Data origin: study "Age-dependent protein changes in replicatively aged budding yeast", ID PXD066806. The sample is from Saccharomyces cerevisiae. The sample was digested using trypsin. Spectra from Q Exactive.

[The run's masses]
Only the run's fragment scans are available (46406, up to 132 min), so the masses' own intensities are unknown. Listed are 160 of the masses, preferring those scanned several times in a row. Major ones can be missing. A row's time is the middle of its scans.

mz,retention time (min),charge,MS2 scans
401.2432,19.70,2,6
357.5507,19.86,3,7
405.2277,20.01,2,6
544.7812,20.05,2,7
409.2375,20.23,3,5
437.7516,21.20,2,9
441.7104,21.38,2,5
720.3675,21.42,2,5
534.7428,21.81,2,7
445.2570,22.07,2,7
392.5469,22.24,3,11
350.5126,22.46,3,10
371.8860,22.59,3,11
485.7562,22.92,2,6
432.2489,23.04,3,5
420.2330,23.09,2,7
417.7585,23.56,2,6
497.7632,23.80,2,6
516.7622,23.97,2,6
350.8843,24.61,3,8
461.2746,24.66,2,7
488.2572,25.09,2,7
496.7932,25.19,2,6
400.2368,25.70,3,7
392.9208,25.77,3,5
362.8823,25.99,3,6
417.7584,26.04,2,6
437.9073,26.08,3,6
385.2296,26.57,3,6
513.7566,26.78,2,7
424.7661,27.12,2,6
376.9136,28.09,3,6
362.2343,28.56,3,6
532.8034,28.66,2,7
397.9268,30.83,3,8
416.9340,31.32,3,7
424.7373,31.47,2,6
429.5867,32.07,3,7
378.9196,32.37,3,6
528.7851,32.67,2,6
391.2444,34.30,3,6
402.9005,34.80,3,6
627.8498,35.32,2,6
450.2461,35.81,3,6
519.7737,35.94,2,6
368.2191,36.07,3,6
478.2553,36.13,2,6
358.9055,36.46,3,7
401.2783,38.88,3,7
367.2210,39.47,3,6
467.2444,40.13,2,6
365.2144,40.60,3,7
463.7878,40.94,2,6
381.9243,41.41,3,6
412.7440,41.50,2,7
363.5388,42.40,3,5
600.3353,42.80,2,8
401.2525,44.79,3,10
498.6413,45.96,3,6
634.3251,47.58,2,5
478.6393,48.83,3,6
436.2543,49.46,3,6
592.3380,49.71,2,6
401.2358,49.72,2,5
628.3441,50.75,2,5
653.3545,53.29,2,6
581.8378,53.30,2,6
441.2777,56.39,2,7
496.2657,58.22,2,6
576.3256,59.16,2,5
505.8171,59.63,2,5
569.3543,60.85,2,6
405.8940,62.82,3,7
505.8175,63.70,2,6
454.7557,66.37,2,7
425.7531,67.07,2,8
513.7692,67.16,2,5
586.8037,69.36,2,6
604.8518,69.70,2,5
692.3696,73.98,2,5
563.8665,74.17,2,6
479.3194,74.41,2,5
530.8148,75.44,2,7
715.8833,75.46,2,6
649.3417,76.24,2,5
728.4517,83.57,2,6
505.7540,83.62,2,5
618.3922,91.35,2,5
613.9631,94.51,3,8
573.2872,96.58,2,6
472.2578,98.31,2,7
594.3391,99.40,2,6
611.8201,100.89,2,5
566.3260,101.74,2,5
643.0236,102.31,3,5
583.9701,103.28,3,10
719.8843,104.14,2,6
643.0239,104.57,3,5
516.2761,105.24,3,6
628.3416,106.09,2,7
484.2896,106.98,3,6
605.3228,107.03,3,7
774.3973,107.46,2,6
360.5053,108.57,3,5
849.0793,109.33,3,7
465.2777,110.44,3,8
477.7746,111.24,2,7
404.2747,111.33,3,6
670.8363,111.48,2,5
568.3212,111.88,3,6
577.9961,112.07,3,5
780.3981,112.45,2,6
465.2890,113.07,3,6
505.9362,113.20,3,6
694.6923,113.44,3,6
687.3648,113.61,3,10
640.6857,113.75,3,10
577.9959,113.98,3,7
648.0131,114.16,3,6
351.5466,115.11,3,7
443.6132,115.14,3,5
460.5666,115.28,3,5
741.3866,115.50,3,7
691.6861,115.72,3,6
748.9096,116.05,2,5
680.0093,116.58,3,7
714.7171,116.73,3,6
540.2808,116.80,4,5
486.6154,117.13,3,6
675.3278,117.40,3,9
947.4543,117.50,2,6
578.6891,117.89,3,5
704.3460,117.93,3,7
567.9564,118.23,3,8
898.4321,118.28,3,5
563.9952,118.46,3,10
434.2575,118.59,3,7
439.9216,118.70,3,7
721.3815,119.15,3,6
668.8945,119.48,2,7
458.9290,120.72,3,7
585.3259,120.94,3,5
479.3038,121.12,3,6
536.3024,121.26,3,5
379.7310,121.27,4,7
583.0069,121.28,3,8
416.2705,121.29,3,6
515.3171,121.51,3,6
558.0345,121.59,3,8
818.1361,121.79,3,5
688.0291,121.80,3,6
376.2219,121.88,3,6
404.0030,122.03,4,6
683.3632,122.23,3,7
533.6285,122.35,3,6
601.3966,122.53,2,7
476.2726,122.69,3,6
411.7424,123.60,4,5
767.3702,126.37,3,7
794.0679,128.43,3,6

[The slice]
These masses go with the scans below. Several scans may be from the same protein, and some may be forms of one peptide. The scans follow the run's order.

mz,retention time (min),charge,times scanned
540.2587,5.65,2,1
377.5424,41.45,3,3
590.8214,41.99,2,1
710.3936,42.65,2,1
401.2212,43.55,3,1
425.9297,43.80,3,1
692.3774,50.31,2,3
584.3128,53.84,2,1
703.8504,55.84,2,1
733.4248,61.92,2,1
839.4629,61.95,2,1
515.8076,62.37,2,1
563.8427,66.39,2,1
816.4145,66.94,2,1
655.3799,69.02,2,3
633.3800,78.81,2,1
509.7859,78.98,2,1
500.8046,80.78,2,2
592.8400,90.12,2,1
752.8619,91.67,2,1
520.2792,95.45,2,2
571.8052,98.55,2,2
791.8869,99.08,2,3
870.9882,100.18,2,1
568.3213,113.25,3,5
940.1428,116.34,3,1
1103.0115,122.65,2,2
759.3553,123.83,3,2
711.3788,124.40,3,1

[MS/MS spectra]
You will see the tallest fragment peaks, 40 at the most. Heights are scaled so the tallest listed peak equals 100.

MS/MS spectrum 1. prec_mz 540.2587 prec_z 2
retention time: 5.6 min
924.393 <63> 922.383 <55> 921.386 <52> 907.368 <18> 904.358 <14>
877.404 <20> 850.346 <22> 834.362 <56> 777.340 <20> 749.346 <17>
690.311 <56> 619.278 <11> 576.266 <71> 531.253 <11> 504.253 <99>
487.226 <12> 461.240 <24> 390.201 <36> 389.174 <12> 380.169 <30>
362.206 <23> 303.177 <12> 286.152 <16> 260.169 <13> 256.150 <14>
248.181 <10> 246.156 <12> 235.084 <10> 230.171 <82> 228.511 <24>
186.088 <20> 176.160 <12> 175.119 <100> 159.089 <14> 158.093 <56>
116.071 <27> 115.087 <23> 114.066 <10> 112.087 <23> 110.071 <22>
What each peak is: R-NH3 immonium 112.087; y1-NH3+ 158.093; y1+ 175.119; y2+ 246.156; precursor-H2O++ 531.253; b6+ 834.362
Likeliest peptide: (+42.01)-M(+15.99)LC(+57.02)RNTAR
Confidence: possible
Protein: Ubiquinone biosynthesis protein COQ9, mitochondrial (COQ9, Q05779), if the peptide is right

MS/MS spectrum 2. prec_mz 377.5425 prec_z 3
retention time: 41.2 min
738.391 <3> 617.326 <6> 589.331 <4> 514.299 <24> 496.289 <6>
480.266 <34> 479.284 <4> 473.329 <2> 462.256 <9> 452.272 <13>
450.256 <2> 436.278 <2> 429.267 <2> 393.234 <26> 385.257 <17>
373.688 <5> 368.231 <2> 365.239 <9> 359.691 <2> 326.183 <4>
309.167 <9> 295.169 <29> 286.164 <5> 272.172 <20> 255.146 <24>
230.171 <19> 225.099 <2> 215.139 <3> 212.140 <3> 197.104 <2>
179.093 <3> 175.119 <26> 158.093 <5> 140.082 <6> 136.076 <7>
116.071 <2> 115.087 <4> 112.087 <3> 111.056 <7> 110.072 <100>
What each peak is: H immonium 110.072; R-NH3 immonium 112.087; Y immonium 136.076; y1-NH3+ 158.093; y1+ 175.119; int(SH-CO) 197.104; int(SH) 225.099; intact tag 230.171; y2-NH3+ 255.146; y2+ 272.172; b3++ 309.167; y5++ 326.183; a1+ 365.239; y3-NH3+ 368.231; b4++ 373.688; y3+ 385.257; b1+ 393.234; a2+ 452.272; b2-H2O+ 462.256; b2+ 480.266; y4-H2O+ 496.289; y4+ 514.299; a3+ 589.331; b3+ 617.326; y6+ 738.391
Likeliest peptide: (+229.16)-YSHELPR
Confidence: confident
Protein: Large ribosomal subunit protein uL18 (RPL5, P26321)

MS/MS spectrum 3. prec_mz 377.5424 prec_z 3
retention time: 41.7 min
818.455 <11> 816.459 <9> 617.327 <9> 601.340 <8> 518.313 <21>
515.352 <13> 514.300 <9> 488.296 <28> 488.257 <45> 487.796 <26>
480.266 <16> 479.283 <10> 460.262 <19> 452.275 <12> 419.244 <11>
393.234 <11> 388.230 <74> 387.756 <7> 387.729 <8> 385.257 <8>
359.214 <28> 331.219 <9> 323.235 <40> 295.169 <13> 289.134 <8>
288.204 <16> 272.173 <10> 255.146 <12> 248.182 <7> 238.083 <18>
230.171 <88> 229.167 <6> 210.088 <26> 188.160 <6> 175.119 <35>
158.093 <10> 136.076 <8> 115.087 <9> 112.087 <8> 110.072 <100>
The same precursor as scan 2 and at about the same time. Recurring here: that scan's b1+, b2+, b3+, y1+, y2+, y3+ and y4+.
What each peak is: H immonium 110.072; R-NH3 immonium 112.087; Y immonium 136.076; y1-NH3+ 158.093; y1+ 175.119; intact tag 230.171; y2-NH3+ 255.146; y2+ 272.173; y3+ 385.257; b1+ 393.234; a2+ 452.275; b2+ 480.266; y4+ 514.300; b3+ 617.327
Likeliest peptide: (+229.16)-YSHELPR
Confidence: confident
Protein: Large ribosomal subunit protein uL18 (RPL5, P26321)

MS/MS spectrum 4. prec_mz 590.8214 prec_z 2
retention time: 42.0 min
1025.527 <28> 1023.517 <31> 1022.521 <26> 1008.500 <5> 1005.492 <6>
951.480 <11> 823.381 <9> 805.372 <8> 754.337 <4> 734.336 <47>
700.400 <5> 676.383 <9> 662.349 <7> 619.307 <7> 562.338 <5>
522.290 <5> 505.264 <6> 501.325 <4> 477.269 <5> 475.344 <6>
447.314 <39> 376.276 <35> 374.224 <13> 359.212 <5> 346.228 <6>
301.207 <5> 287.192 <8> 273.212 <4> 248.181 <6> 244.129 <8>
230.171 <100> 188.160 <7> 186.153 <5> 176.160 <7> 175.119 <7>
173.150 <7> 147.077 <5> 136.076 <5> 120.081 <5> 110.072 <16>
What each peak is: intact tag 230.171; b1+ 287.192; a2+ 346.228; b2+ 374.224; y1+ 376.276; y2+ 447.314; a3+ 477.269; b3+ 505.264; y3+ 562.338; b4+ 619.307; y4+ 676.383; b5+ 734.336; b6+ 805.372
Likeliest peptide: (+229.16)-GSMNDAK(+229.16)
Confidence: confident
Protein: Eukaryotic translation initiation factor 3 subunit B (PRT1, P06103)

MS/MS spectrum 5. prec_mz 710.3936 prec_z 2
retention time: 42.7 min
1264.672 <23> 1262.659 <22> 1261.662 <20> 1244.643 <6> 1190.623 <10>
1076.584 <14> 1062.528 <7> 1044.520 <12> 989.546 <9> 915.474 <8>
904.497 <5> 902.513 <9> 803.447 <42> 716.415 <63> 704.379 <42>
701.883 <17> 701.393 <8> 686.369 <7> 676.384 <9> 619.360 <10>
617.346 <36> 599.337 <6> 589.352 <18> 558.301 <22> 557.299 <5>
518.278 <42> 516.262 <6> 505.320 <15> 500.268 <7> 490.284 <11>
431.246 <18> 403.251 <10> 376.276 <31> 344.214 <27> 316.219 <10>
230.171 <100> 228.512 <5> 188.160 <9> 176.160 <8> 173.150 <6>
What each peak is: intact tag 230.171; a1+ 316.219; b1+ 344.214; y1+ 376.276; a2+ 403.251; b2+ 431.246; a3+ 490.284; b3-H2O+ 500.268; y2+ 505.320; b3+ 518.278; a4+ 589.352; b4-H2O+ 599.337; b4+ 617.346; y3+ 619.360; a5+ 676.384; b5-H2O+ 686.369; precursor-H2O++ 701.393; precursor-NH3++ 701.883; b5+ 704.379; y4+ 716.415; y5+ 803.447; y6+ 902.513; b7+ 915.474; y7+ 989.546; b8+ 1044.520; y8+ 1076.584
Likeliest peptide: (+229.16)-NSSVSPNEK(+229.16)
Confidence: confident
Protein: Eukaryotic translation initiation factor 3 subunit B (PRT1, P06103)

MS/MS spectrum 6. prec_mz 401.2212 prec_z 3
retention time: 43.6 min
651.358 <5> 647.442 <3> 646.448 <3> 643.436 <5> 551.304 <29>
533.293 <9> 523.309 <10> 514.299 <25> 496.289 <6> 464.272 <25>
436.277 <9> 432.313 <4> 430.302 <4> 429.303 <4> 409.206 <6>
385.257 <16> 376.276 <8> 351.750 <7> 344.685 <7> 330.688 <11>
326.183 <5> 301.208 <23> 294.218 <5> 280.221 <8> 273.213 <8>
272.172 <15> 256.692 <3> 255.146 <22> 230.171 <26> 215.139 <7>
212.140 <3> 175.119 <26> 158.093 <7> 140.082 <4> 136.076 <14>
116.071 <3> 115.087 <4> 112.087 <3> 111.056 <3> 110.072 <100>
Against scan 2, the neutral mass is about 71.04 Da heavier. Recurring here: scan 2's y1+, y2+, y3+, y4+ and y5++. Moved by the same mass, divided by the ion's charge: scan 2's b1+ to 464.272 (b2+ here), b2+ to 551.304 (b3+ here), b3++ to 344.685 (b4++ here), b4++ to 409.206 (b5++ here).
What each peak is: H immonium 110.072; R-NH3 immonium 112.087; Y immonium 136.076; y1-NH3+ 158.093; y1+ 175.119; intact tag 230.171; y2-NH3+ 255.146; y2+ 272.172; a1+ 273.213; b1+ 301.208; y5++ 326.183; b4++ 344.685; y3+ 385.257; b5++ 409.206; a2+ 436.277; b2+ 464.272; y4-H2O+ 496.289; y4+ 514.299; a3+ 523.309; b3-H2O+ 533.293; b3+ 551.304; y5+ 651.358
Likeliest peptide: (+229.16)-AYSHELPR
Confidence: confident
Protein: Large ribosomal subunit protein uL18 (RPL5, P26321)

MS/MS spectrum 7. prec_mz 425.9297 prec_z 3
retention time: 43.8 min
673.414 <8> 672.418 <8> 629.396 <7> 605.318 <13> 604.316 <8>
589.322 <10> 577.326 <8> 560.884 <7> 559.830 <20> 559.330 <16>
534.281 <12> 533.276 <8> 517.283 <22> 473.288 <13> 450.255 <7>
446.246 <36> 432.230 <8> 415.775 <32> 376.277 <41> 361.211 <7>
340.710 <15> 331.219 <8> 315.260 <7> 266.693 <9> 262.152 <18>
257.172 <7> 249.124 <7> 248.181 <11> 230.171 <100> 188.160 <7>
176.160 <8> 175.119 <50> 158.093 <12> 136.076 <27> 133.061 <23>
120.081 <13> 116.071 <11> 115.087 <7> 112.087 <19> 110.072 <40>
What each peak is: R-NH3 immonium 112.087; F immonium 120.081; y1-NH3+ 158.093; y1+ 175.119; intact tag 230.171; a1+ 315.260; y2+ 331.219; y3+ 446.246; y4+ 559.330; y5+ 672.418
Likeliest peptide: (+229.16)-LFNILDRR
Confidence: likely
Protein: RNA-binding protein MIP6 (MIP6, P38760), if the peptide is right

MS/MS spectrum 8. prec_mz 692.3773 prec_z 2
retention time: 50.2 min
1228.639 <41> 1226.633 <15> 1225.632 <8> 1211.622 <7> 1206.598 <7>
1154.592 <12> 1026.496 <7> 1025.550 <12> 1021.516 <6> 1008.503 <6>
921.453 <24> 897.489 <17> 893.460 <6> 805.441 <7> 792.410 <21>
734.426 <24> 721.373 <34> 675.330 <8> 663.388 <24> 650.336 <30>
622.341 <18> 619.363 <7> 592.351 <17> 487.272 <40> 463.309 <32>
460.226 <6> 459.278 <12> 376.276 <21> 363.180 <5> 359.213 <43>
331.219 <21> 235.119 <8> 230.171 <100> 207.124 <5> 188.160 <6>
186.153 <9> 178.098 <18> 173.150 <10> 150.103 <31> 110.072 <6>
What each peak is: intact tag 230.171; a1+ 331.219; b1+ 359.213; y1+ 376.276; a2+ 459.278; y2+ 463.309; b2+ 487.272; y3+ 592.351; a3+ 622.341; b3+ 650.336; y4+ 663.388; b4+ 721.373; y5+ 734.426; b5+ 792.410; a6+ 893.460; y6+ 897.489; b6+ 921.453; y7+ 1025.550
Likeliest peptide: (+229.16)-EQYAAESK(+229.16)
Confidence: confident
Protein: Large ribosomal subunit protein uL18 (RPL5, P26321)

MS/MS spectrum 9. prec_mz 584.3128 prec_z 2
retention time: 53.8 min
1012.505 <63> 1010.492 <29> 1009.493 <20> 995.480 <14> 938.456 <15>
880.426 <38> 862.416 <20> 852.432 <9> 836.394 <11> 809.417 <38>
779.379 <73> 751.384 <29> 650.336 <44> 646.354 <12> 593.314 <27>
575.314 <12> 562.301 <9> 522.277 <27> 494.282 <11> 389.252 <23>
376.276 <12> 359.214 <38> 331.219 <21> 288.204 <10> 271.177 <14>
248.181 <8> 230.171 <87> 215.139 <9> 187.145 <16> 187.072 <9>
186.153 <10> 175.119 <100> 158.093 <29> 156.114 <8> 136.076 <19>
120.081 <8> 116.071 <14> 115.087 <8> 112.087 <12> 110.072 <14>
What each peak is: R-NH3 immonium 112.087; Y immonium 136.076; y1-NH3+ 158.093; y1+ 175.119; int(GE) 187.072; int(TL-CO) 187.145; int(TL) 215.139; intact tag 230.171; y2-NH3+ 271.177; y2+ 288.204; a1+ 331.219; b1+ 359.214; y3+ 389.252; a2+ 494.282; b2+ 522.277; y5+ 575.314; b3+ 593.314; y6+ 646.354; b4+ 650.336; a5+ 751.384; b5+ 779.379; y7+ 809.417; a6+ 852.432; b6-H2O+ 862.416; b6+ 880.426
Likeliest peptide: (+229.16)-EYAGETLR
Confidence: confident
Protein: U3 small nucleolar RNA-associated protein 22 (UTP22, P53254)

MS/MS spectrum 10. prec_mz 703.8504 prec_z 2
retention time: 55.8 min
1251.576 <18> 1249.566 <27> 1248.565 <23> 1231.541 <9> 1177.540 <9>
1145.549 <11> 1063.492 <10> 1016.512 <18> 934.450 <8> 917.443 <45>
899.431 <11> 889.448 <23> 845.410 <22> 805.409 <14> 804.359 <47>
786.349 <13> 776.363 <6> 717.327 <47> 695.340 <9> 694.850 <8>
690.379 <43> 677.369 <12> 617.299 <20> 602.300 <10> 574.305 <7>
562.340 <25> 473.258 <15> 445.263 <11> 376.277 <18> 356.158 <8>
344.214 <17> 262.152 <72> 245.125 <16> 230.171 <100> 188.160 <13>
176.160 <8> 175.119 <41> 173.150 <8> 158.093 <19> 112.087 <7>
What each peak is: R-NH3 immonium 112.087; y1-NH3+ 158.093; y1+ 175.119; intact tag 230.171; y2-NH3+ 245.125; y2+ 262.152; b1+ 344.214; a2+ 445.263; b2+ 473.258; a3+ 574.305; b3+ 602.300; y6+ 690.379; precursor-H2O++ 694.850; precursor-NH3++ 695.340; b4+ 717.327; a5+ 776.363; b5-H2O+ 786.349; b5+ 804.359; y7+ 805.409; a6+ 889.448; b6-H2O+ 899.431; b6+ 917.443; y8+ 934.450; b7+ 1016.512; y9+ 1063.492; b8+ 1145.549
Likeliest peptide: (+229.16)-NEEDSLVESR
Confidence: confident
Protein: Eukaryotic translation initiation factor 3 subunit B (PRT1, P06103)

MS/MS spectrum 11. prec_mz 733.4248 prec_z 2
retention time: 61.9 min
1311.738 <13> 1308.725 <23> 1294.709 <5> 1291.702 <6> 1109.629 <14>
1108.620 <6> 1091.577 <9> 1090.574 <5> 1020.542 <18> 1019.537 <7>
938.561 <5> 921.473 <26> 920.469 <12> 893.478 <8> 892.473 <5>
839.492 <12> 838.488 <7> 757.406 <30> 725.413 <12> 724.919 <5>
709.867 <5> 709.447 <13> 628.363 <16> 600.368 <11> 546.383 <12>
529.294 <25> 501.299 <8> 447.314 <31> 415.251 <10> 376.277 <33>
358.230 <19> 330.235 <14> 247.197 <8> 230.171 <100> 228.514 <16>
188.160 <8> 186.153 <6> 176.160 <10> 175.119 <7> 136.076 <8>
What each peak is: Y immonium 136.076; intact tag 230.171; a1+ 330.235; b1+ 358.230; y1+ 376.277; b2+ 415.251; y2+ 447.314; a3+ 501.299; b3+ 529.294; y3+ 546.383; a4+ 600.368; b4+ 628.363; y4+ 709.447; precursor-NH3++ 724.919; b5+ 757.406; y5+ 838.488; a6+ 892.473; b6+ 920.469; b7+ 1019.537; b8+ 1090.574; y8+ 1108.620
Likeliest peptide: (+229.16)-QGNVEYVAK(+229.16)
Confidence: confident
Protein: Aspartate aminotransferase, cytoplasmic (AAT2, P23542)

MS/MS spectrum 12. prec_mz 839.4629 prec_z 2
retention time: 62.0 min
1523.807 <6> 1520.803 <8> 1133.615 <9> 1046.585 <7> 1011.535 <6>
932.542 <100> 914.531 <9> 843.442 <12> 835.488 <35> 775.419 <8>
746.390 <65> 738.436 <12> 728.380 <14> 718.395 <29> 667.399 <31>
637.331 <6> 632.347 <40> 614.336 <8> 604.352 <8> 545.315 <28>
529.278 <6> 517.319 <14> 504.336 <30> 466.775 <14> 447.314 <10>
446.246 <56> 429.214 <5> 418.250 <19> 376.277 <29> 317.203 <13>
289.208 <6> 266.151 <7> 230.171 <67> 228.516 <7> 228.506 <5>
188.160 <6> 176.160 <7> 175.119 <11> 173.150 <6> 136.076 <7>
What each peak is: Y immonium 136.076; intact tag 230.171; int(PPA) 266.151; a1+ 289.208; b1+ 317.203; y1+ 376.277; y6++ 418.250; int(PPAY) 429.214; b2+ 446.246; y2+ 447.314; y7++ 466.775; y3+ 504.336; a3+ 517.319; b3+ 545.315; a4+ 604.352; b4-H2O+ 614.336; b4+ 632.347; y4+ 667.399; a5+ 718.395; b5-H2O+ 728.380; y5+ 738.436; b5+ 746.390; y6+ 835.488; b6+ 843.442; y7+ 932.542; b8+ 1011.535; y8+ 1046.585; y9+ 1133.615
Likeliest peptide: (+229.16)-SEVSNPPAYGAK(+229.16)
Confidence: confident
Protein: Aspartate aminotransferase, cytoplasmic (AAT2, P23542)

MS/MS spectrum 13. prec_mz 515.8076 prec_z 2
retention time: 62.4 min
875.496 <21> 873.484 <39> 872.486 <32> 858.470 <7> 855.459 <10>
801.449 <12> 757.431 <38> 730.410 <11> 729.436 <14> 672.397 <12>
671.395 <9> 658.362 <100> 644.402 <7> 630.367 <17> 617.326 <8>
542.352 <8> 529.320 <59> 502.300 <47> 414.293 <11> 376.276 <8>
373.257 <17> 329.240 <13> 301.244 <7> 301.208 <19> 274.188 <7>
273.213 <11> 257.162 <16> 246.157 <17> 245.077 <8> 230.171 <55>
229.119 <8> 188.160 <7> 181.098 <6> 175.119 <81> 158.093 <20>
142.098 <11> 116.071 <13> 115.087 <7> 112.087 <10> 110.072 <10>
What each peak is: R-NH3 immonium 112.087; y1-NH3+ 158.093; y1+ 175.119; int(ID) 229.119; intact tag 230.171; int(DE) 245.077; y2-NH3+ 257.162; a1+ 273.213; y2+ 274.188; b1+ 301.208; y3+ 373.257; b2+ 414.293; y4+ 502.300; b3+ 529.320; y5+ 617.326; a4+ 630.367; b4+ 658.362; a5+ 729.436; y6+ 730.410; b5+ 757.431
Likeliest peptide: (+229.16)-AIDEVVR
Confidence: confident
Protein: Aspartate aminotransferase, cytoplasmic (AAT2, P23542)

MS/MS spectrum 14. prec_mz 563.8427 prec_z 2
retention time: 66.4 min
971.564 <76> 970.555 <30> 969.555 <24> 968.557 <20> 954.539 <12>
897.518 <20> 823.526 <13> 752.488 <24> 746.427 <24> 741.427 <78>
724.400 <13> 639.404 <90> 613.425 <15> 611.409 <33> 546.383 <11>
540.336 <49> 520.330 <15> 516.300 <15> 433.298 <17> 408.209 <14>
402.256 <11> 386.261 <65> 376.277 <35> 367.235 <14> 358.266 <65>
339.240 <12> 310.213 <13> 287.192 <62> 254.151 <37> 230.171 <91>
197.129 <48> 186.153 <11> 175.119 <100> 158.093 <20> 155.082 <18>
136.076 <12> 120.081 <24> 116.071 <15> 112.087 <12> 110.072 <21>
What each peak is: R-NH3 immonium 112.087; int(PG) 155.082; y1-NH3+ 158.093; y1+ 175.119; int(VP) 197.129; intact tag 230.171; int(VPG) 254.151; b1+ 287.192; a2+ 358.266; int(PGVI) 367.235; b2+ 386.261; b4+ 540.336; a5+ 611.409; b5+ 639.404; y7-NH3+ 724.400; y7+ 741.427; b6+ 752.488; b7+ 823.526
Likeliest peptide: (+229.16)-GVPGVIAER
Confidence: confident
Protein: S-adenosyl-L-methionine-dependent tRNA 4-demethylwyosine synthase (TYW1, Q08960)

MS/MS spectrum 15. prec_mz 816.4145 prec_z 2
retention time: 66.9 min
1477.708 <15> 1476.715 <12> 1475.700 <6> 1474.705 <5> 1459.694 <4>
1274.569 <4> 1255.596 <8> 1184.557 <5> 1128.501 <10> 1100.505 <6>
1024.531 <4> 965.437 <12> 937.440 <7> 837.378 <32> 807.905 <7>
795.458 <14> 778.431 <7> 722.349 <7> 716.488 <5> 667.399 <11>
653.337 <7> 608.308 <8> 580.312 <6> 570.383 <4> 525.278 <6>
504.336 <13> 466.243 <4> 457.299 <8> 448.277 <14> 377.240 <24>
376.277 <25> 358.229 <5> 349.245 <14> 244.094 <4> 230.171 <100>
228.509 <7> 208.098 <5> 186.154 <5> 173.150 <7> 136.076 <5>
What each peak is: Y immonium 136.076; intact tag 230.171; int(DQ) 244.094; a1+ 349.245; y1+ 376.277; b1+ 377.240; b2+ 448.277; y2+ 504.336; a3+ 580.312; b3+ 608.308; y3+ 667.399; b4+ 722.349; y4-NH3+ 778.431; y4+ 795.458; precursor-NH3++ 807.905; b5+ 837.378; a6+ 937.440; b6+ 965.437; y6+ 1024.531; a7+ 1100.505; b7+ 1128.501; y7+ 1184.557; y8+ 1255.596
Likeliest peptide: (+229.16)-FAC(+57.02)NDQYQK(+229.16)
Confidence: confident
Protein: Mitochondrial 2-oxodicarboxylate carrier 2 (ODC2, Q99297)

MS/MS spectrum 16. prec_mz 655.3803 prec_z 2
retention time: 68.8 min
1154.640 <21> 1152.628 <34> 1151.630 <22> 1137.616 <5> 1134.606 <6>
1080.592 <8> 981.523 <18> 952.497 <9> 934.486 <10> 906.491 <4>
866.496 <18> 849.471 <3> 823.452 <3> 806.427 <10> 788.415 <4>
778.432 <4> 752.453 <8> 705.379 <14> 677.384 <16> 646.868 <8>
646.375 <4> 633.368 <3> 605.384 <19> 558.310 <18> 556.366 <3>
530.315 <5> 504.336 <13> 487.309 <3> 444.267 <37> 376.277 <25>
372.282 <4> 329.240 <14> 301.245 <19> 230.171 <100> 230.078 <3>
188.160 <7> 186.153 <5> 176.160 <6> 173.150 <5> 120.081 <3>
What each peak is: F immonium 120.081; int(DN) 230.078; intact tag 230.171; a1+ 301.245; b1+ 329.240; y1+ 376.277; b2+ 444.267; y2-NH3+ 487.309; y2+ 504.336; a3+ 530.315; b3+ 558.310; y3+ 605.384; precursor-H2O++ 646.375; precursor-NH3++ 646.868; a4+ 677.384; b4+ 705.379; y4+ 752.453; a5+ 778.432; b5-H2O+ 788.415; b5+ 806.427; y5-NH3+ 849.471; y5+ 866.496; a6+ 906.491; b6+ 934.486; y6+ 981.523
Likeliest peptide: (+229.16)-VDNFTQK(+229.16)
Confidence: confident
Protein: Nascent polypeptide-associated complex subunit alpha (EGD2, P38879)

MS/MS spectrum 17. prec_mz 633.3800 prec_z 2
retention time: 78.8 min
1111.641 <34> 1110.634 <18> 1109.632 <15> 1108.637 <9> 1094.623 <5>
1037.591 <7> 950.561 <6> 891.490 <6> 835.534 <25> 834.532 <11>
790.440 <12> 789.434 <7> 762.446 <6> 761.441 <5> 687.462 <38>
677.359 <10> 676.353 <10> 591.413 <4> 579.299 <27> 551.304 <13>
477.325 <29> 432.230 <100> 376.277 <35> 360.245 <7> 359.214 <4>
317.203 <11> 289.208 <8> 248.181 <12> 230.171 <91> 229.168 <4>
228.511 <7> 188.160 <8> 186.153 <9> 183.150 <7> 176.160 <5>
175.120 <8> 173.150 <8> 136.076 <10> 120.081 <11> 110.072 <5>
What each peak is: F immonium 120.081; intact tag 230.171; a1+ 289.208; b1+ 317.203; y1+ 376.277; b2+ 432.230; y2+ 477.325; a3+ 551.304; b3+ 579.299; b4+ 676.353; y4+ 687.462; a5+ 761.441; b5+ 789.434; y5+ 834.532
Likeliest peptide: (+229.16)-SDFPITK(+229.16)
Confidence: confident
Protein: U3 small nucleolar RNA-associated protein 22 (UTP22, P53254)

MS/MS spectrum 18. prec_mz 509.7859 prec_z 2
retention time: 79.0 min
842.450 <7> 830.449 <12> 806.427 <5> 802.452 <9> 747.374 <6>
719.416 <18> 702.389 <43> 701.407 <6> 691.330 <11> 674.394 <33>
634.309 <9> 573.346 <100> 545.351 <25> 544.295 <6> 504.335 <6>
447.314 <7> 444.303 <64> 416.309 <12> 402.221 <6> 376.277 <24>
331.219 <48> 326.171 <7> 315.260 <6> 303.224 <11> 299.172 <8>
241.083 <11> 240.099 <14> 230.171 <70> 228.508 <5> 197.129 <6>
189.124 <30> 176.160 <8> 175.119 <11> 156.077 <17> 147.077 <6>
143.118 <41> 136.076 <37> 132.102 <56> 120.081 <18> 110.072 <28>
What each peak is: y1+ 132.102; y2+ 189.124; intact tag 230.171; y3-H2O+ 299.172; a1+ 303.224; b1+ 331.219; a2+ 416.309; b2+ 444.303; a3+ 545.351; b3+ 573.346; a4+ 674.394; b4+ 702.389; a5+ 802.452; b5+ 830.449
Likeliest peptide: (+229.16)-TLEEQGL
Confidence: confident
Protein: Cytochrome c peroxidase, mitochondrial (CCP1, P00431)

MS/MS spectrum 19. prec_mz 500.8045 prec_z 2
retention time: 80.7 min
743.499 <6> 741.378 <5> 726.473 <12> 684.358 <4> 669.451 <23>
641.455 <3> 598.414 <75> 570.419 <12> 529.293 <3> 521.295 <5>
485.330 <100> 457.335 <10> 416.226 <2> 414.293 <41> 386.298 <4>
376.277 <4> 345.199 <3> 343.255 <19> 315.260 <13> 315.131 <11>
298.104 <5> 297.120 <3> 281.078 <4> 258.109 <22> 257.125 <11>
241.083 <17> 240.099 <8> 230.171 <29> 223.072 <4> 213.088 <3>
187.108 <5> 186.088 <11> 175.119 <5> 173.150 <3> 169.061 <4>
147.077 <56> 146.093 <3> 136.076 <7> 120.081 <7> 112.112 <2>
What each peak is: y1+ 147.077; int(GQ) 186.088; intact tag 230.171; y2-H2O+ 257.125; y2-NH3+ 258.109; y3-NH3+ 315.131; a1+ 315.260; b1+ 343.255; a2+ 386.298; b2+ 414.293; a3+ 457.335; b3+ 485.330; a4+ 570.419; b4+ 598.414; a5+ 641.455; b5+ 669.451; b6+ 726.473
Likeliest peptide: (+229.16)-IAALAGQQ
Confidence: confident
Protein: Large ribosomal subunit protein uL18 (RPL5, P26321)

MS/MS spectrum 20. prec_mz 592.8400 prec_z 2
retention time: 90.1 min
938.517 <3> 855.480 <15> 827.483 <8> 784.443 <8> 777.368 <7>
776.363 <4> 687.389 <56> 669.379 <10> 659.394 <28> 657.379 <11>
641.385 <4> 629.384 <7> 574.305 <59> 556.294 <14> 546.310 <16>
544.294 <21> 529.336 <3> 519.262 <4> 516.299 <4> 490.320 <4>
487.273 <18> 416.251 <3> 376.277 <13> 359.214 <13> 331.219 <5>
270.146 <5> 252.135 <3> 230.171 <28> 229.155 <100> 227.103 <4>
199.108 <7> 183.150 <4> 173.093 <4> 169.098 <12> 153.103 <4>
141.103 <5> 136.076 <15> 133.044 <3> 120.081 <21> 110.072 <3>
What each peak is: int(PA-CO) 141.103; int(PA) 169.098; int(AT) 173.093; int(TP) 199.108; y2+ 229.155; intact tag 230.171; int(PAT-H2O) 252.135; int(PAT) 270.146; a1+ 331.219; b1+ 359.214; b2+ 487.273; a3+ 546.310; b3-H2O+ 556.294; b3+ 574.305; a4+ 659.394; b4-H2O+ 669.379; b4+ 687.389; b5+ 784.443; a6+ 827.483; b6+ 855.480; b7-H2O+ 938.517
Likeliest peptide: (+229.16)-EQSLPATPL
Confidence: confident
Protein: U3 small nucleolar RNA-associated protein 22 (UTP22, P53254)

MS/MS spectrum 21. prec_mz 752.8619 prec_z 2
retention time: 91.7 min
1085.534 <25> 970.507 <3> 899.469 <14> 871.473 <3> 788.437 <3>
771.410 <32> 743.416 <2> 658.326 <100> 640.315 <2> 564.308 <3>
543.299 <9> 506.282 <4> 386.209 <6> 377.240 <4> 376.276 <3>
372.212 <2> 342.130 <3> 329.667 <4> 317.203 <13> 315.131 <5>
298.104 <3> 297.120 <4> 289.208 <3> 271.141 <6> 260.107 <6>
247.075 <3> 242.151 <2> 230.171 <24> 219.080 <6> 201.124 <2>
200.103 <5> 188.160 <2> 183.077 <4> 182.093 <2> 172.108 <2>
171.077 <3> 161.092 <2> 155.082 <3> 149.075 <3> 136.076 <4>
What each peak is: y2+ 161.092; int(QA-CO) 172.108; int(QA) 200.103; int(DM-CO) 219.080; intact tag 230.171; int(IQ) 242.151; int(DM) 247.075; int(MQ) 260.107; y3-H2O+ 271.141; a1+ 289.208; int(QAD) 315.131; b1+ 317.203; int(PED) 342.130; b3+ 543.299; b4-H2O+ 640.315; b4+ 658.326; a5+ 743.416; b5+ 771.410; a6+ 871.473; b6+ 899.469; b7+ 970.507; b8+ 1085.534
Likeliest peptide: (+229.16)-SPEDIQADMQAA
Confidence: confident
Protein: Nascent polypeptide-associated complex subunit alpha (EGD2, P38879)

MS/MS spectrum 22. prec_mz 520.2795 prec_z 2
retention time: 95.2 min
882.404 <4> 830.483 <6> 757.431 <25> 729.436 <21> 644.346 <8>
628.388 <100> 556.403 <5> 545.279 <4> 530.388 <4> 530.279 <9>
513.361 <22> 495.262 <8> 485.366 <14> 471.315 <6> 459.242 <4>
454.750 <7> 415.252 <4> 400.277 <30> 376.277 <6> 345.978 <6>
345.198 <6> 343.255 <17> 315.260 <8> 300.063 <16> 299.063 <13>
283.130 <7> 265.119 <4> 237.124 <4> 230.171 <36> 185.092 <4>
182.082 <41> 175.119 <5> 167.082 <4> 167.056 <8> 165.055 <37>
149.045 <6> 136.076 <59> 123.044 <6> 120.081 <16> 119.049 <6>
What each peak is: Y immonium 136.076; y1+ 182.082; intact tag 230.171; y2-H2O+ 265.119; y2+ 283.130; a1+ 315.260; b1+ 343.255; b2+ 400.277; a3+ 485.366; b3+ 513.361; b4+ 628.388; a5+ 729.436; b5+ 757.431
Likeliest peptide: (+229.16)-LGLDETY
Confidence: confident
Protein: Large ribosomal subunit protein uL18 (RPL5, P26321)

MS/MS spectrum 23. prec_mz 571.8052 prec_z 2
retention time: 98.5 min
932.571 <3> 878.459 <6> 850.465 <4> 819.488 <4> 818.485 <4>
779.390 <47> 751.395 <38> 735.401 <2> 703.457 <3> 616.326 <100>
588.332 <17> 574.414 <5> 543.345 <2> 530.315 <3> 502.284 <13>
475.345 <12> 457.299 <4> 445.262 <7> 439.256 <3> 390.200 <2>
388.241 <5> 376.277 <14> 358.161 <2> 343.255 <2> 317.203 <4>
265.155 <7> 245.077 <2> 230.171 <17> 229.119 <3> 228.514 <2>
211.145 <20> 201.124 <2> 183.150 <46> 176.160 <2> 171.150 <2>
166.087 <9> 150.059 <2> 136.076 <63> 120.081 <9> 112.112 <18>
What each peak is: F immonium 120.081; Y immonium 136.076; y1+ 166.087; intact tag 230.171; y2+ 265.155; b1+ 317.203; b2+ 388.241; b3+ 445.262; b4+ 502.284; a5+ 588.332; b5+ 616.326; a6+ 751.395; b6+ 779.390; a7+ 850.465; b7+ 878.459
Likeliest peptide: (+229.16)-SAGGNYVVF
Confidence: confident
Protein: Nascent polypeptide-associated complex subunit alpha (EGD2, P38879)

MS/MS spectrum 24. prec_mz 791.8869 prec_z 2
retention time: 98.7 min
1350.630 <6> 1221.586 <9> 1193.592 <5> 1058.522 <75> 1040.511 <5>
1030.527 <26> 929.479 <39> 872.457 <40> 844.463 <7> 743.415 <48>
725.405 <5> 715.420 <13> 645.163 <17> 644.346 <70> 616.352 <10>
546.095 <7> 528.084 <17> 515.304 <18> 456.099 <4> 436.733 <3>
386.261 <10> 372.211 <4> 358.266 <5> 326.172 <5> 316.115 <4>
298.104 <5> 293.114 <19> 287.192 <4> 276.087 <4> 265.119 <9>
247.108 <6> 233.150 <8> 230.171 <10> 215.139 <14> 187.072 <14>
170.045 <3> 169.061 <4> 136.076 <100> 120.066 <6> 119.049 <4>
What each peak is: y1+ 120.066; Y immonium 136.076; int(EG-H2O) 169.061; int(EG) 187.072; y2-H2O+ 215.139; intact tag 230.171; y2+ 233.150; int(EY-CO) 265.119; b1+ 287.192; int(EY) 293.114; int(EGE-H2O) 298.104; int(EGE) 316.115; a2+ 358.266; b2+ 386.261; b3+ 515.304; a4+ 616.352; b4+ 644.346; a5+ 715.420; b5-H2O+ 725.405; b5+ 743.415; a6+ 844.463; b6+ 872.457; b7+ 929.479; a8+ 1030.527; b8-H2O+ 1040.511; b8+ 1058.522; a9+ 1193.592; b9+ 1221.586; b10+ 1350.630
Likeliest peptide: (+229.16)-GVEEVEGEYELT
Confidence: confident
Protein: Large ribosomal subunit protein uL18 (RPL5, P26321)

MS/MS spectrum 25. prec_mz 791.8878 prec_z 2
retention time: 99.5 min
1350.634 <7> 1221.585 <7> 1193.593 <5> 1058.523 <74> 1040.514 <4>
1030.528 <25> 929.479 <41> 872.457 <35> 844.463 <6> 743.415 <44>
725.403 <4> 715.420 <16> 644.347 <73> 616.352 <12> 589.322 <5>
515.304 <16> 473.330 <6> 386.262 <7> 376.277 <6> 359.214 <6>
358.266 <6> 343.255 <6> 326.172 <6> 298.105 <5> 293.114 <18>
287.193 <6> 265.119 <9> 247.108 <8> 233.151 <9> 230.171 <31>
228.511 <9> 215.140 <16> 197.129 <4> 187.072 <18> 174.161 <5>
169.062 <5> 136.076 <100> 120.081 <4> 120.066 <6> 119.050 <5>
Same precursor as scan 24. Shared peaks include scan 24's b5+, b6+, b7+, b8+, b9+, b10+, y1+ and y2+.
What each peak is: y1+ 120.066; Y immonium 136.076; int(EG-H2O) 169.062; int(EG) 187.072; y2-H2O+ 215.140; intact tag 230.171; y2+ 233.151; int(EY-CO) 265.119; b1+ 287.193; int(EY) 293.114; a2+ 358.266; b2+ 386.262; b3+ 515.304; a4+ 616.352; b4+ 644.347; a5+ 715.420; b5-H2O+ 725.403; b5+ 743.415; a6+ 844.463; b6+ 872.457; b7+ 929.479; a8+ 1030.528; b8-H2O+ 1040.514; b8+ 1058.523; a9+ 1193.593; b9+ 1221.585; b10+ 1350.634
Likeliest peptide: (+229.16)-GVEEVEGEYELT
Confidence: confident
Protein: Large ribosomal subunit protein uL18 (RPL5, P26321)

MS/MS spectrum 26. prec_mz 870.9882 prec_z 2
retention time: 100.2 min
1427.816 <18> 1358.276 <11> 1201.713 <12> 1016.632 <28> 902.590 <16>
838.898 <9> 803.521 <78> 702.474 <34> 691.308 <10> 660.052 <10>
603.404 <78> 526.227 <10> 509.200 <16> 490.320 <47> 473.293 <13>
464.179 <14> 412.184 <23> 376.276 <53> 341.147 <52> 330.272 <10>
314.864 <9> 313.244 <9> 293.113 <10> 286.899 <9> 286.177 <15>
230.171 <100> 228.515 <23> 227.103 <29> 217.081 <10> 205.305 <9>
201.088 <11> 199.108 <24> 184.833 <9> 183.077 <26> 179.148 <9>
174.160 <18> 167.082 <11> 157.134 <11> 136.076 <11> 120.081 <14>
What each peak is: b2-H2O+ 183.077; int(PE-CO) 199.108; b2+ 201.088; int(PE) 227.103; intact tag 230.171; a3+ 286.177; int(PEN) 341.147; y1+ 376.276; int(PENA) 412.184; y2-NH3+ 473.293; y2+ 490.320; int(PENAN) 526.227; y3+ 603.404; y4+ 702.474; y5+ 803.521; y6+ 902.590; y7+ 1016.632; y9+ 1201.713; y11+ 1427.816
Likeliest peptide: (+42.01)-SAIPENANVTVLNK(+229.16)
Confidence: confident
Protein: Nascent polypeptide-associated complex subunit alpha (EGD2, P38879)

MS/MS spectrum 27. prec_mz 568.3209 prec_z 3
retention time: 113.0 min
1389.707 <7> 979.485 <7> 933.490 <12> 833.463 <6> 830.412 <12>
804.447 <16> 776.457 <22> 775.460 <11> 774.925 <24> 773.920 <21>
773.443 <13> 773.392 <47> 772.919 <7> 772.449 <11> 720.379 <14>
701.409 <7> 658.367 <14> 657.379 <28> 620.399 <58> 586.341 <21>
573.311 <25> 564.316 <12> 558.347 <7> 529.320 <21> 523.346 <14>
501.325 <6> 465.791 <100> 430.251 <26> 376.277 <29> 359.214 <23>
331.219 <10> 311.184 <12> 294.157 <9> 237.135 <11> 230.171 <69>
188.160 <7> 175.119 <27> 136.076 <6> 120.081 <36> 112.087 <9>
What each peak is: R-NH3 immonium 112.087; F immonium 120.081; intact tag 230.171; int(GPR) 311.184; a1+ 331.219; b1+ 359.214; y1+ 376.277; b2+ 430.251; y6++ 465.791; a3+ 501.325; y2+ 523.346; b3+ 529.320; y3+ 620.399; b4+ 658.367; b5+ 773.392; b6+ 830.412
Likeliest peptide: (+229.16)-EAVEDGPRPFK(+229.16)
Confidence: confident
Protein: Large ribosomal subunit protein uL18 (RPL5, P26321)

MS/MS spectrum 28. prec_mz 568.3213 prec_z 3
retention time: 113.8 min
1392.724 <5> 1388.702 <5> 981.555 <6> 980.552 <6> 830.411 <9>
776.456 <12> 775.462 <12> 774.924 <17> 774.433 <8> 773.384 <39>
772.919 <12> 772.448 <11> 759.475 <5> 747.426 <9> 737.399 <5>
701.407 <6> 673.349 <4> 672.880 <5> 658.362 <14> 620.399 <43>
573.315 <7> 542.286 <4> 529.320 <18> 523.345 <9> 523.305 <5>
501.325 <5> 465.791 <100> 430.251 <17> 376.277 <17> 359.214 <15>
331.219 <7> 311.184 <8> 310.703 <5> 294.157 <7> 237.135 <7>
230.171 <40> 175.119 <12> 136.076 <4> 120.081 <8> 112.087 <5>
The same precursor as scan 27. Recurring here: scan 27's b3+, b4+, b5+, b6+, y1+, y2+, y3+ and y6++.
What each peak is: R-NH3 immonium 112.087; F immonium 120.081; intact tag 230.171; y3++ 310.703; int(GPR) 311.184; a1+ 331.219; b1+ 359.214; y1+ 376.277; b2+ 430.251; y6++ 465.791; a3+ 501.325; y7++ 523.305; y2+ 523.345; b3+ 529.320; b8++ 542.286; y3+ 620.399; b4+ 658.362; y10++ 672.880; y4-NH3+ 759.475; b5+ 773.384; b6+ 830.411
Likeliest peptide: (+229.16)-EAVEDGPRPFK(+229.16)
Confidence: confident
Protein: Large ribosomal subunit protein uL18 (RPL5, P26321)

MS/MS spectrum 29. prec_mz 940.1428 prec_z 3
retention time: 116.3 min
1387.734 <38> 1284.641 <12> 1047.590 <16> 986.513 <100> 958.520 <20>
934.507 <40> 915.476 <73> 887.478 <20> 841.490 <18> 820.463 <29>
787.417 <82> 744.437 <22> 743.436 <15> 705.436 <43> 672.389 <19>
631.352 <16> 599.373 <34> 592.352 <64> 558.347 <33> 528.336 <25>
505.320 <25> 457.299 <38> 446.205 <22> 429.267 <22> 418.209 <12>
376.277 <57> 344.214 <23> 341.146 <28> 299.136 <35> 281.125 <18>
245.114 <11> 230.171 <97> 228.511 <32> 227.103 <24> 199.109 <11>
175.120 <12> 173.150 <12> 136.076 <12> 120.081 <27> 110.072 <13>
What each peak is: F immonium 120.081; int(PE-CO) 199.109; int(PE) 227.103; intact tag 230.171; int(PSN-H2O) 281.125; int(PSN) 299.136; int(PEN) 341.146; b1+ 344.214; y1+ 376.277; int(PSNF) 446.205; b2+ 457.299; y2+ 505.320; b3+ 558.347; y3+ 592.352; b4+ 672.389; y4+ 705.436; b5+ 787.417; y5+ 820.463; a6+ 887.478; b6+ 915.476; y6+ 934.507; a7+ 958.520; b7+ 986.513; y7+ 1047.590; b10+ 1284.641; y10+ 1387.734
Likeliest peptide: (+229.16)-NITNDQAPSNFPENLNDLSEK(+229.16)
Confidence: confident
Protein: U3 small nucleolar RNA-associated protein 22 (UTP22, P53254)

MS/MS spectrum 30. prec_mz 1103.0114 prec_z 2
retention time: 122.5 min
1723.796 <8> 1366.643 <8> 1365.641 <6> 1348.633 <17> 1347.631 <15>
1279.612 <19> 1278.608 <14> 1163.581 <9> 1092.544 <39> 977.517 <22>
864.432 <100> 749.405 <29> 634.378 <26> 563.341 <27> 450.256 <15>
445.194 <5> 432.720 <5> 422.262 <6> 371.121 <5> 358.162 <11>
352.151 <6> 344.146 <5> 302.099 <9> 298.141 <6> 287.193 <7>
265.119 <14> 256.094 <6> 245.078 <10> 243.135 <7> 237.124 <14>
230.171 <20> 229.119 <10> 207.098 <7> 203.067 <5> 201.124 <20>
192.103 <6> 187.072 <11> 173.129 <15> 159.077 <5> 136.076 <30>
What each peak is: Y immonium 136.076; int(AD-CO) 159.077; int(SL-CO) 173.129; int(AD) 187.072; int(SL) 201.124; int(DS) 203.067; y2+ 207.098; int(DI) 229.119; intact tag 230.171; int(YT-CO) 237.124; int(LE) 243.135; int(ED) 245.078; int(YT) 265.119; b1+ 287.193; int(ADD) 302.099; int(DDI) 344.146; y3-H2O+ 352.151; int(LED) 358.162; a2+ 422.262; int(DSLE) 445.194; b2+ 450.256; b3+ 563.341; b4+ 634.378; b5+ 749.405; b6+ 864.432; b7+ 977.517; b8+ 1092.544; b9+ 1163.581; b10+ 1278.608; b10+ iso1 1279.612; b11-H2O+ 1347.631; b11-H2O+ iso1 1348.633; b11+ 1365.641; b11+ iso1 1366.643
Likeliest peptide: (+229.16)-GYLADDIDADSLEDIYTS
Confidence: confident
Protein: Large ribosomal subunit protein uL18 (RPL5, P26321)

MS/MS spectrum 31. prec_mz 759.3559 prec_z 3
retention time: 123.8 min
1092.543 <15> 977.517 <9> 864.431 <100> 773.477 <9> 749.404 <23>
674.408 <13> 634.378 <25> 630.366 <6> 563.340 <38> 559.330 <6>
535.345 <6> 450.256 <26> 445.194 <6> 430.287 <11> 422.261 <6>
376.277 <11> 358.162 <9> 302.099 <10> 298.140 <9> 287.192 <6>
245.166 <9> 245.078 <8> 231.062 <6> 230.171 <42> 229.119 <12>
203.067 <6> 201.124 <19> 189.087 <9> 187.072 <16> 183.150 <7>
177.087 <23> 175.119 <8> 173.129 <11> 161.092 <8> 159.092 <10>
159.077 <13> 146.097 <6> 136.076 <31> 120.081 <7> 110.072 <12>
Relative to scan 30, this peptide measures about 71.04 Da heavier. Shared peaks include scan 30's b1+, b2+, b3+, b4+, b5+, b6+, b7+ and b8+.
What each peak is: Y immonium 136.076; y2-H2O+ 159.077; int(TS-CO) 161.092; int(SL-CO) 173.129; y2+ 177.087; int(AD) 187.072; int(TS) 189.087; int(SL) 201.124; int(DS) 203.067; int(DI) 229.119; intact tag 230.171; int(DD) 231.062; int(ED) 245.078; b1+ 287.192; int(ADD) 302.099; int(LED) 358.162; a2+ 422.261; int(DSLE) 445.194; b2+ 450.256; a3+ 535.345; b3+ 563.340; b4+ 634.378; b5+ 749.404; b6+ 864.431; b7+ 977.517; b8+ 1092.543
Likeliest peptide: (+229.16)-GYLADDIDADSLEDIYTSA
Confidence: confident
Protein: Large ribosomal subunit protein uL18 (RPL5, P26321)

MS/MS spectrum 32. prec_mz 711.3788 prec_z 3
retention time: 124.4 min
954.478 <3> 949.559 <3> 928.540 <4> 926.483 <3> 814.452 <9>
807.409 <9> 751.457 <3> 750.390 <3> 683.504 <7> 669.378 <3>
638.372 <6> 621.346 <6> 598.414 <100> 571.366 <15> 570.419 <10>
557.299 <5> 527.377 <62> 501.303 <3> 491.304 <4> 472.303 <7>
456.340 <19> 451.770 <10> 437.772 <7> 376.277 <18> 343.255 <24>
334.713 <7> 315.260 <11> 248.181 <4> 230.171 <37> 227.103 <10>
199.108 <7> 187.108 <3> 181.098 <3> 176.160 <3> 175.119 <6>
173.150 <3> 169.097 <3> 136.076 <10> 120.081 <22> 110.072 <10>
What each peak is: F immonium 120.081; Y immonium 136.076; intact tag 230.171; y1+ 376.277; y2+ 491.304; b3+ 621.346; y3+ 638.372; b4+ 750.390; y4+ 751.457; b5+ 807.409; a6+ 926.483; y6+ 949.559; b6+ 954.478
Likeliest peptide: (+229.16)-YIDEGFQTPTLFDK(+229.16)
Confidence: confident
Protein: U3 small nucleolar RNA-associated protein 22 (UTP22, P53254)

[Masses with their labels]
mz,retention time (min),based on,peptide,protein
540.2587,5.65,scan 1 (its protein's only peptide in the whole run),(+42.01)-M(+15.99)LC(+57.02)RNTAR (uncertain),"COQ9, if the peptide is right (rests on one peptide)"
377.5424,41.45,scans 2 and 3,(+229.16)-YSHELPR,RPL5
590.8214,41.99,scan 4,(+229.16)-GSMNDAK(+229.16),PRT1
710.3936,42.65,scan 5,(+229.16)-NSSVSPNEK(+229.16),PRT1
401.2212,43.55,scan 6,(+229.16)-AYSHELPR,RPL5
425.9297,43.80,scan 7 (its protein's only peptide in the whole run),(+229.16)-LFNILDRR (uncertain),"MIP6, if the peptide is right (rests on one peptide)"
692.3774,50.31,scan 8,(+229.16)-EQYAAESK(+229.16),RPL5
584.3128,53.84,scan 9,(+229.16)-EYAGETLR,UTP22
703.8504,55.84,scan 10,(+229.16)-NEEDSLVESR,PRT1
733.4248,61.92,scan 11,(+229.16)-QGNVEYVAK(+229.16),AAT2
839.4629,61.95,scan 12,(+229.16)-SEVSNPPAYGAK(+229.16),AAT2
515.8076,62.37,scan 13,(+229.16)-AIDEVVR,AAT2
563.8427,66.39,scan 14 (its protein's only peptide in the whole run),(+229.16)-GVPGVIAER,TYW1 (rests on one peptide)
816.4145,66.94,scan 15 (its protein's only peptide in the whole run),(+229.16)-FAC(+57.02)NDQYQK(+229.16),ODC2 (rests on one peptide)
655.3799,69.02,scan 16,(+229.16)-VDNFTQK(+229.16),EGD2
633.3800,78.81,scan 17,(+229.16)-SDFPITK(+229.16),UTP22
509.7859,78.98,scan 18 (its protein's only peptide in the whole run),(+229.16)-TLEEQGL,CCP1 (rests on one peptide)
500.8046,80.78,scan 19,(+229.16)-IAALAGQQ,RPL5
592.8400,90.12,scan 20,(+229.16)-EQSLPATPL,UTP22
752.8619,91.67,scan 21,(+229.16)-SPEDIQADMQAA,EGD2
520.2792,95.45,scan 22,(+229.16)-LGLDETY,RPL5
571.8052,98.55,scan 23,(+229.16)-SAGGNYVVF,EGD2
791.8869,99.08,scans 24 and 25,(+229.16)-GVEEVEGEYELT,RPL5
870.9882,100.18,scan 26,(+42.01)-SAIPENANVTVLNK(+229.16),EGD2
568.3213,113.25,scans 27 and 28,(+229.16)-EAVEDGPRPFK(+229.16),RPL5
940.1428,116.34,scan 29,(+229.16)-NITNDQAPSNFPENLNDLSEK(+229.16),UTP22
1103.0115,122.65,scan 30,(+229.16)-GYLADDIDADSLEDIYTS,RPL5
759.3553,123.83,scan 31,(+229.16)-GYLADDIDADSLEDIYTSA,RPL5
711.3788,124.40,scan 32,(+229.16)-YIDEGFQTPTLFDK(+229.16),UTP22

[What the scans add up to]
- Scans 2, 3, 6, 8, 19, 22, 24, 25, 27, 28, 30 and 31: 9 peptides of Large ribosomal subunit protein uL18 (RPL5, P26321). These scans cover residues 78-85, 113-119, 121-143, 225-243, 263-270 and 290-297 of its 297 residues.
- Scans 4, 5 and 10: 3 peptides of Eukaryotic translation initiation factor 3 subunit B (PRT1, P06103). These scans cover residues 132-138, 219-228 and 274-282 of its 763 residues.
- Scans 9, 17, 20, 29 and 32: 5 peptides of U3 small nucleolar RNA-associated protein 22 (UTP22, P53254). These scans cover residues 323-331, 457-470, 490-497, 590-596 and 1122-1142 of its 1237 residues.
- Scans 11, 12 and 13: 3 peptides of Aspartate aminotransferase, cytoplasmic (AAT2, P23542). These scans cover residues 294-305 and 395-410 of its 418 residues.
- Scans 16, 21, 23 and 26: 4 peptides of Nascent polypeptide-associated complex subunit alpha (EGD2, P38879). These scans cover residues 2-15, 58-66, 71-77 and 101-112 of its 174 residues.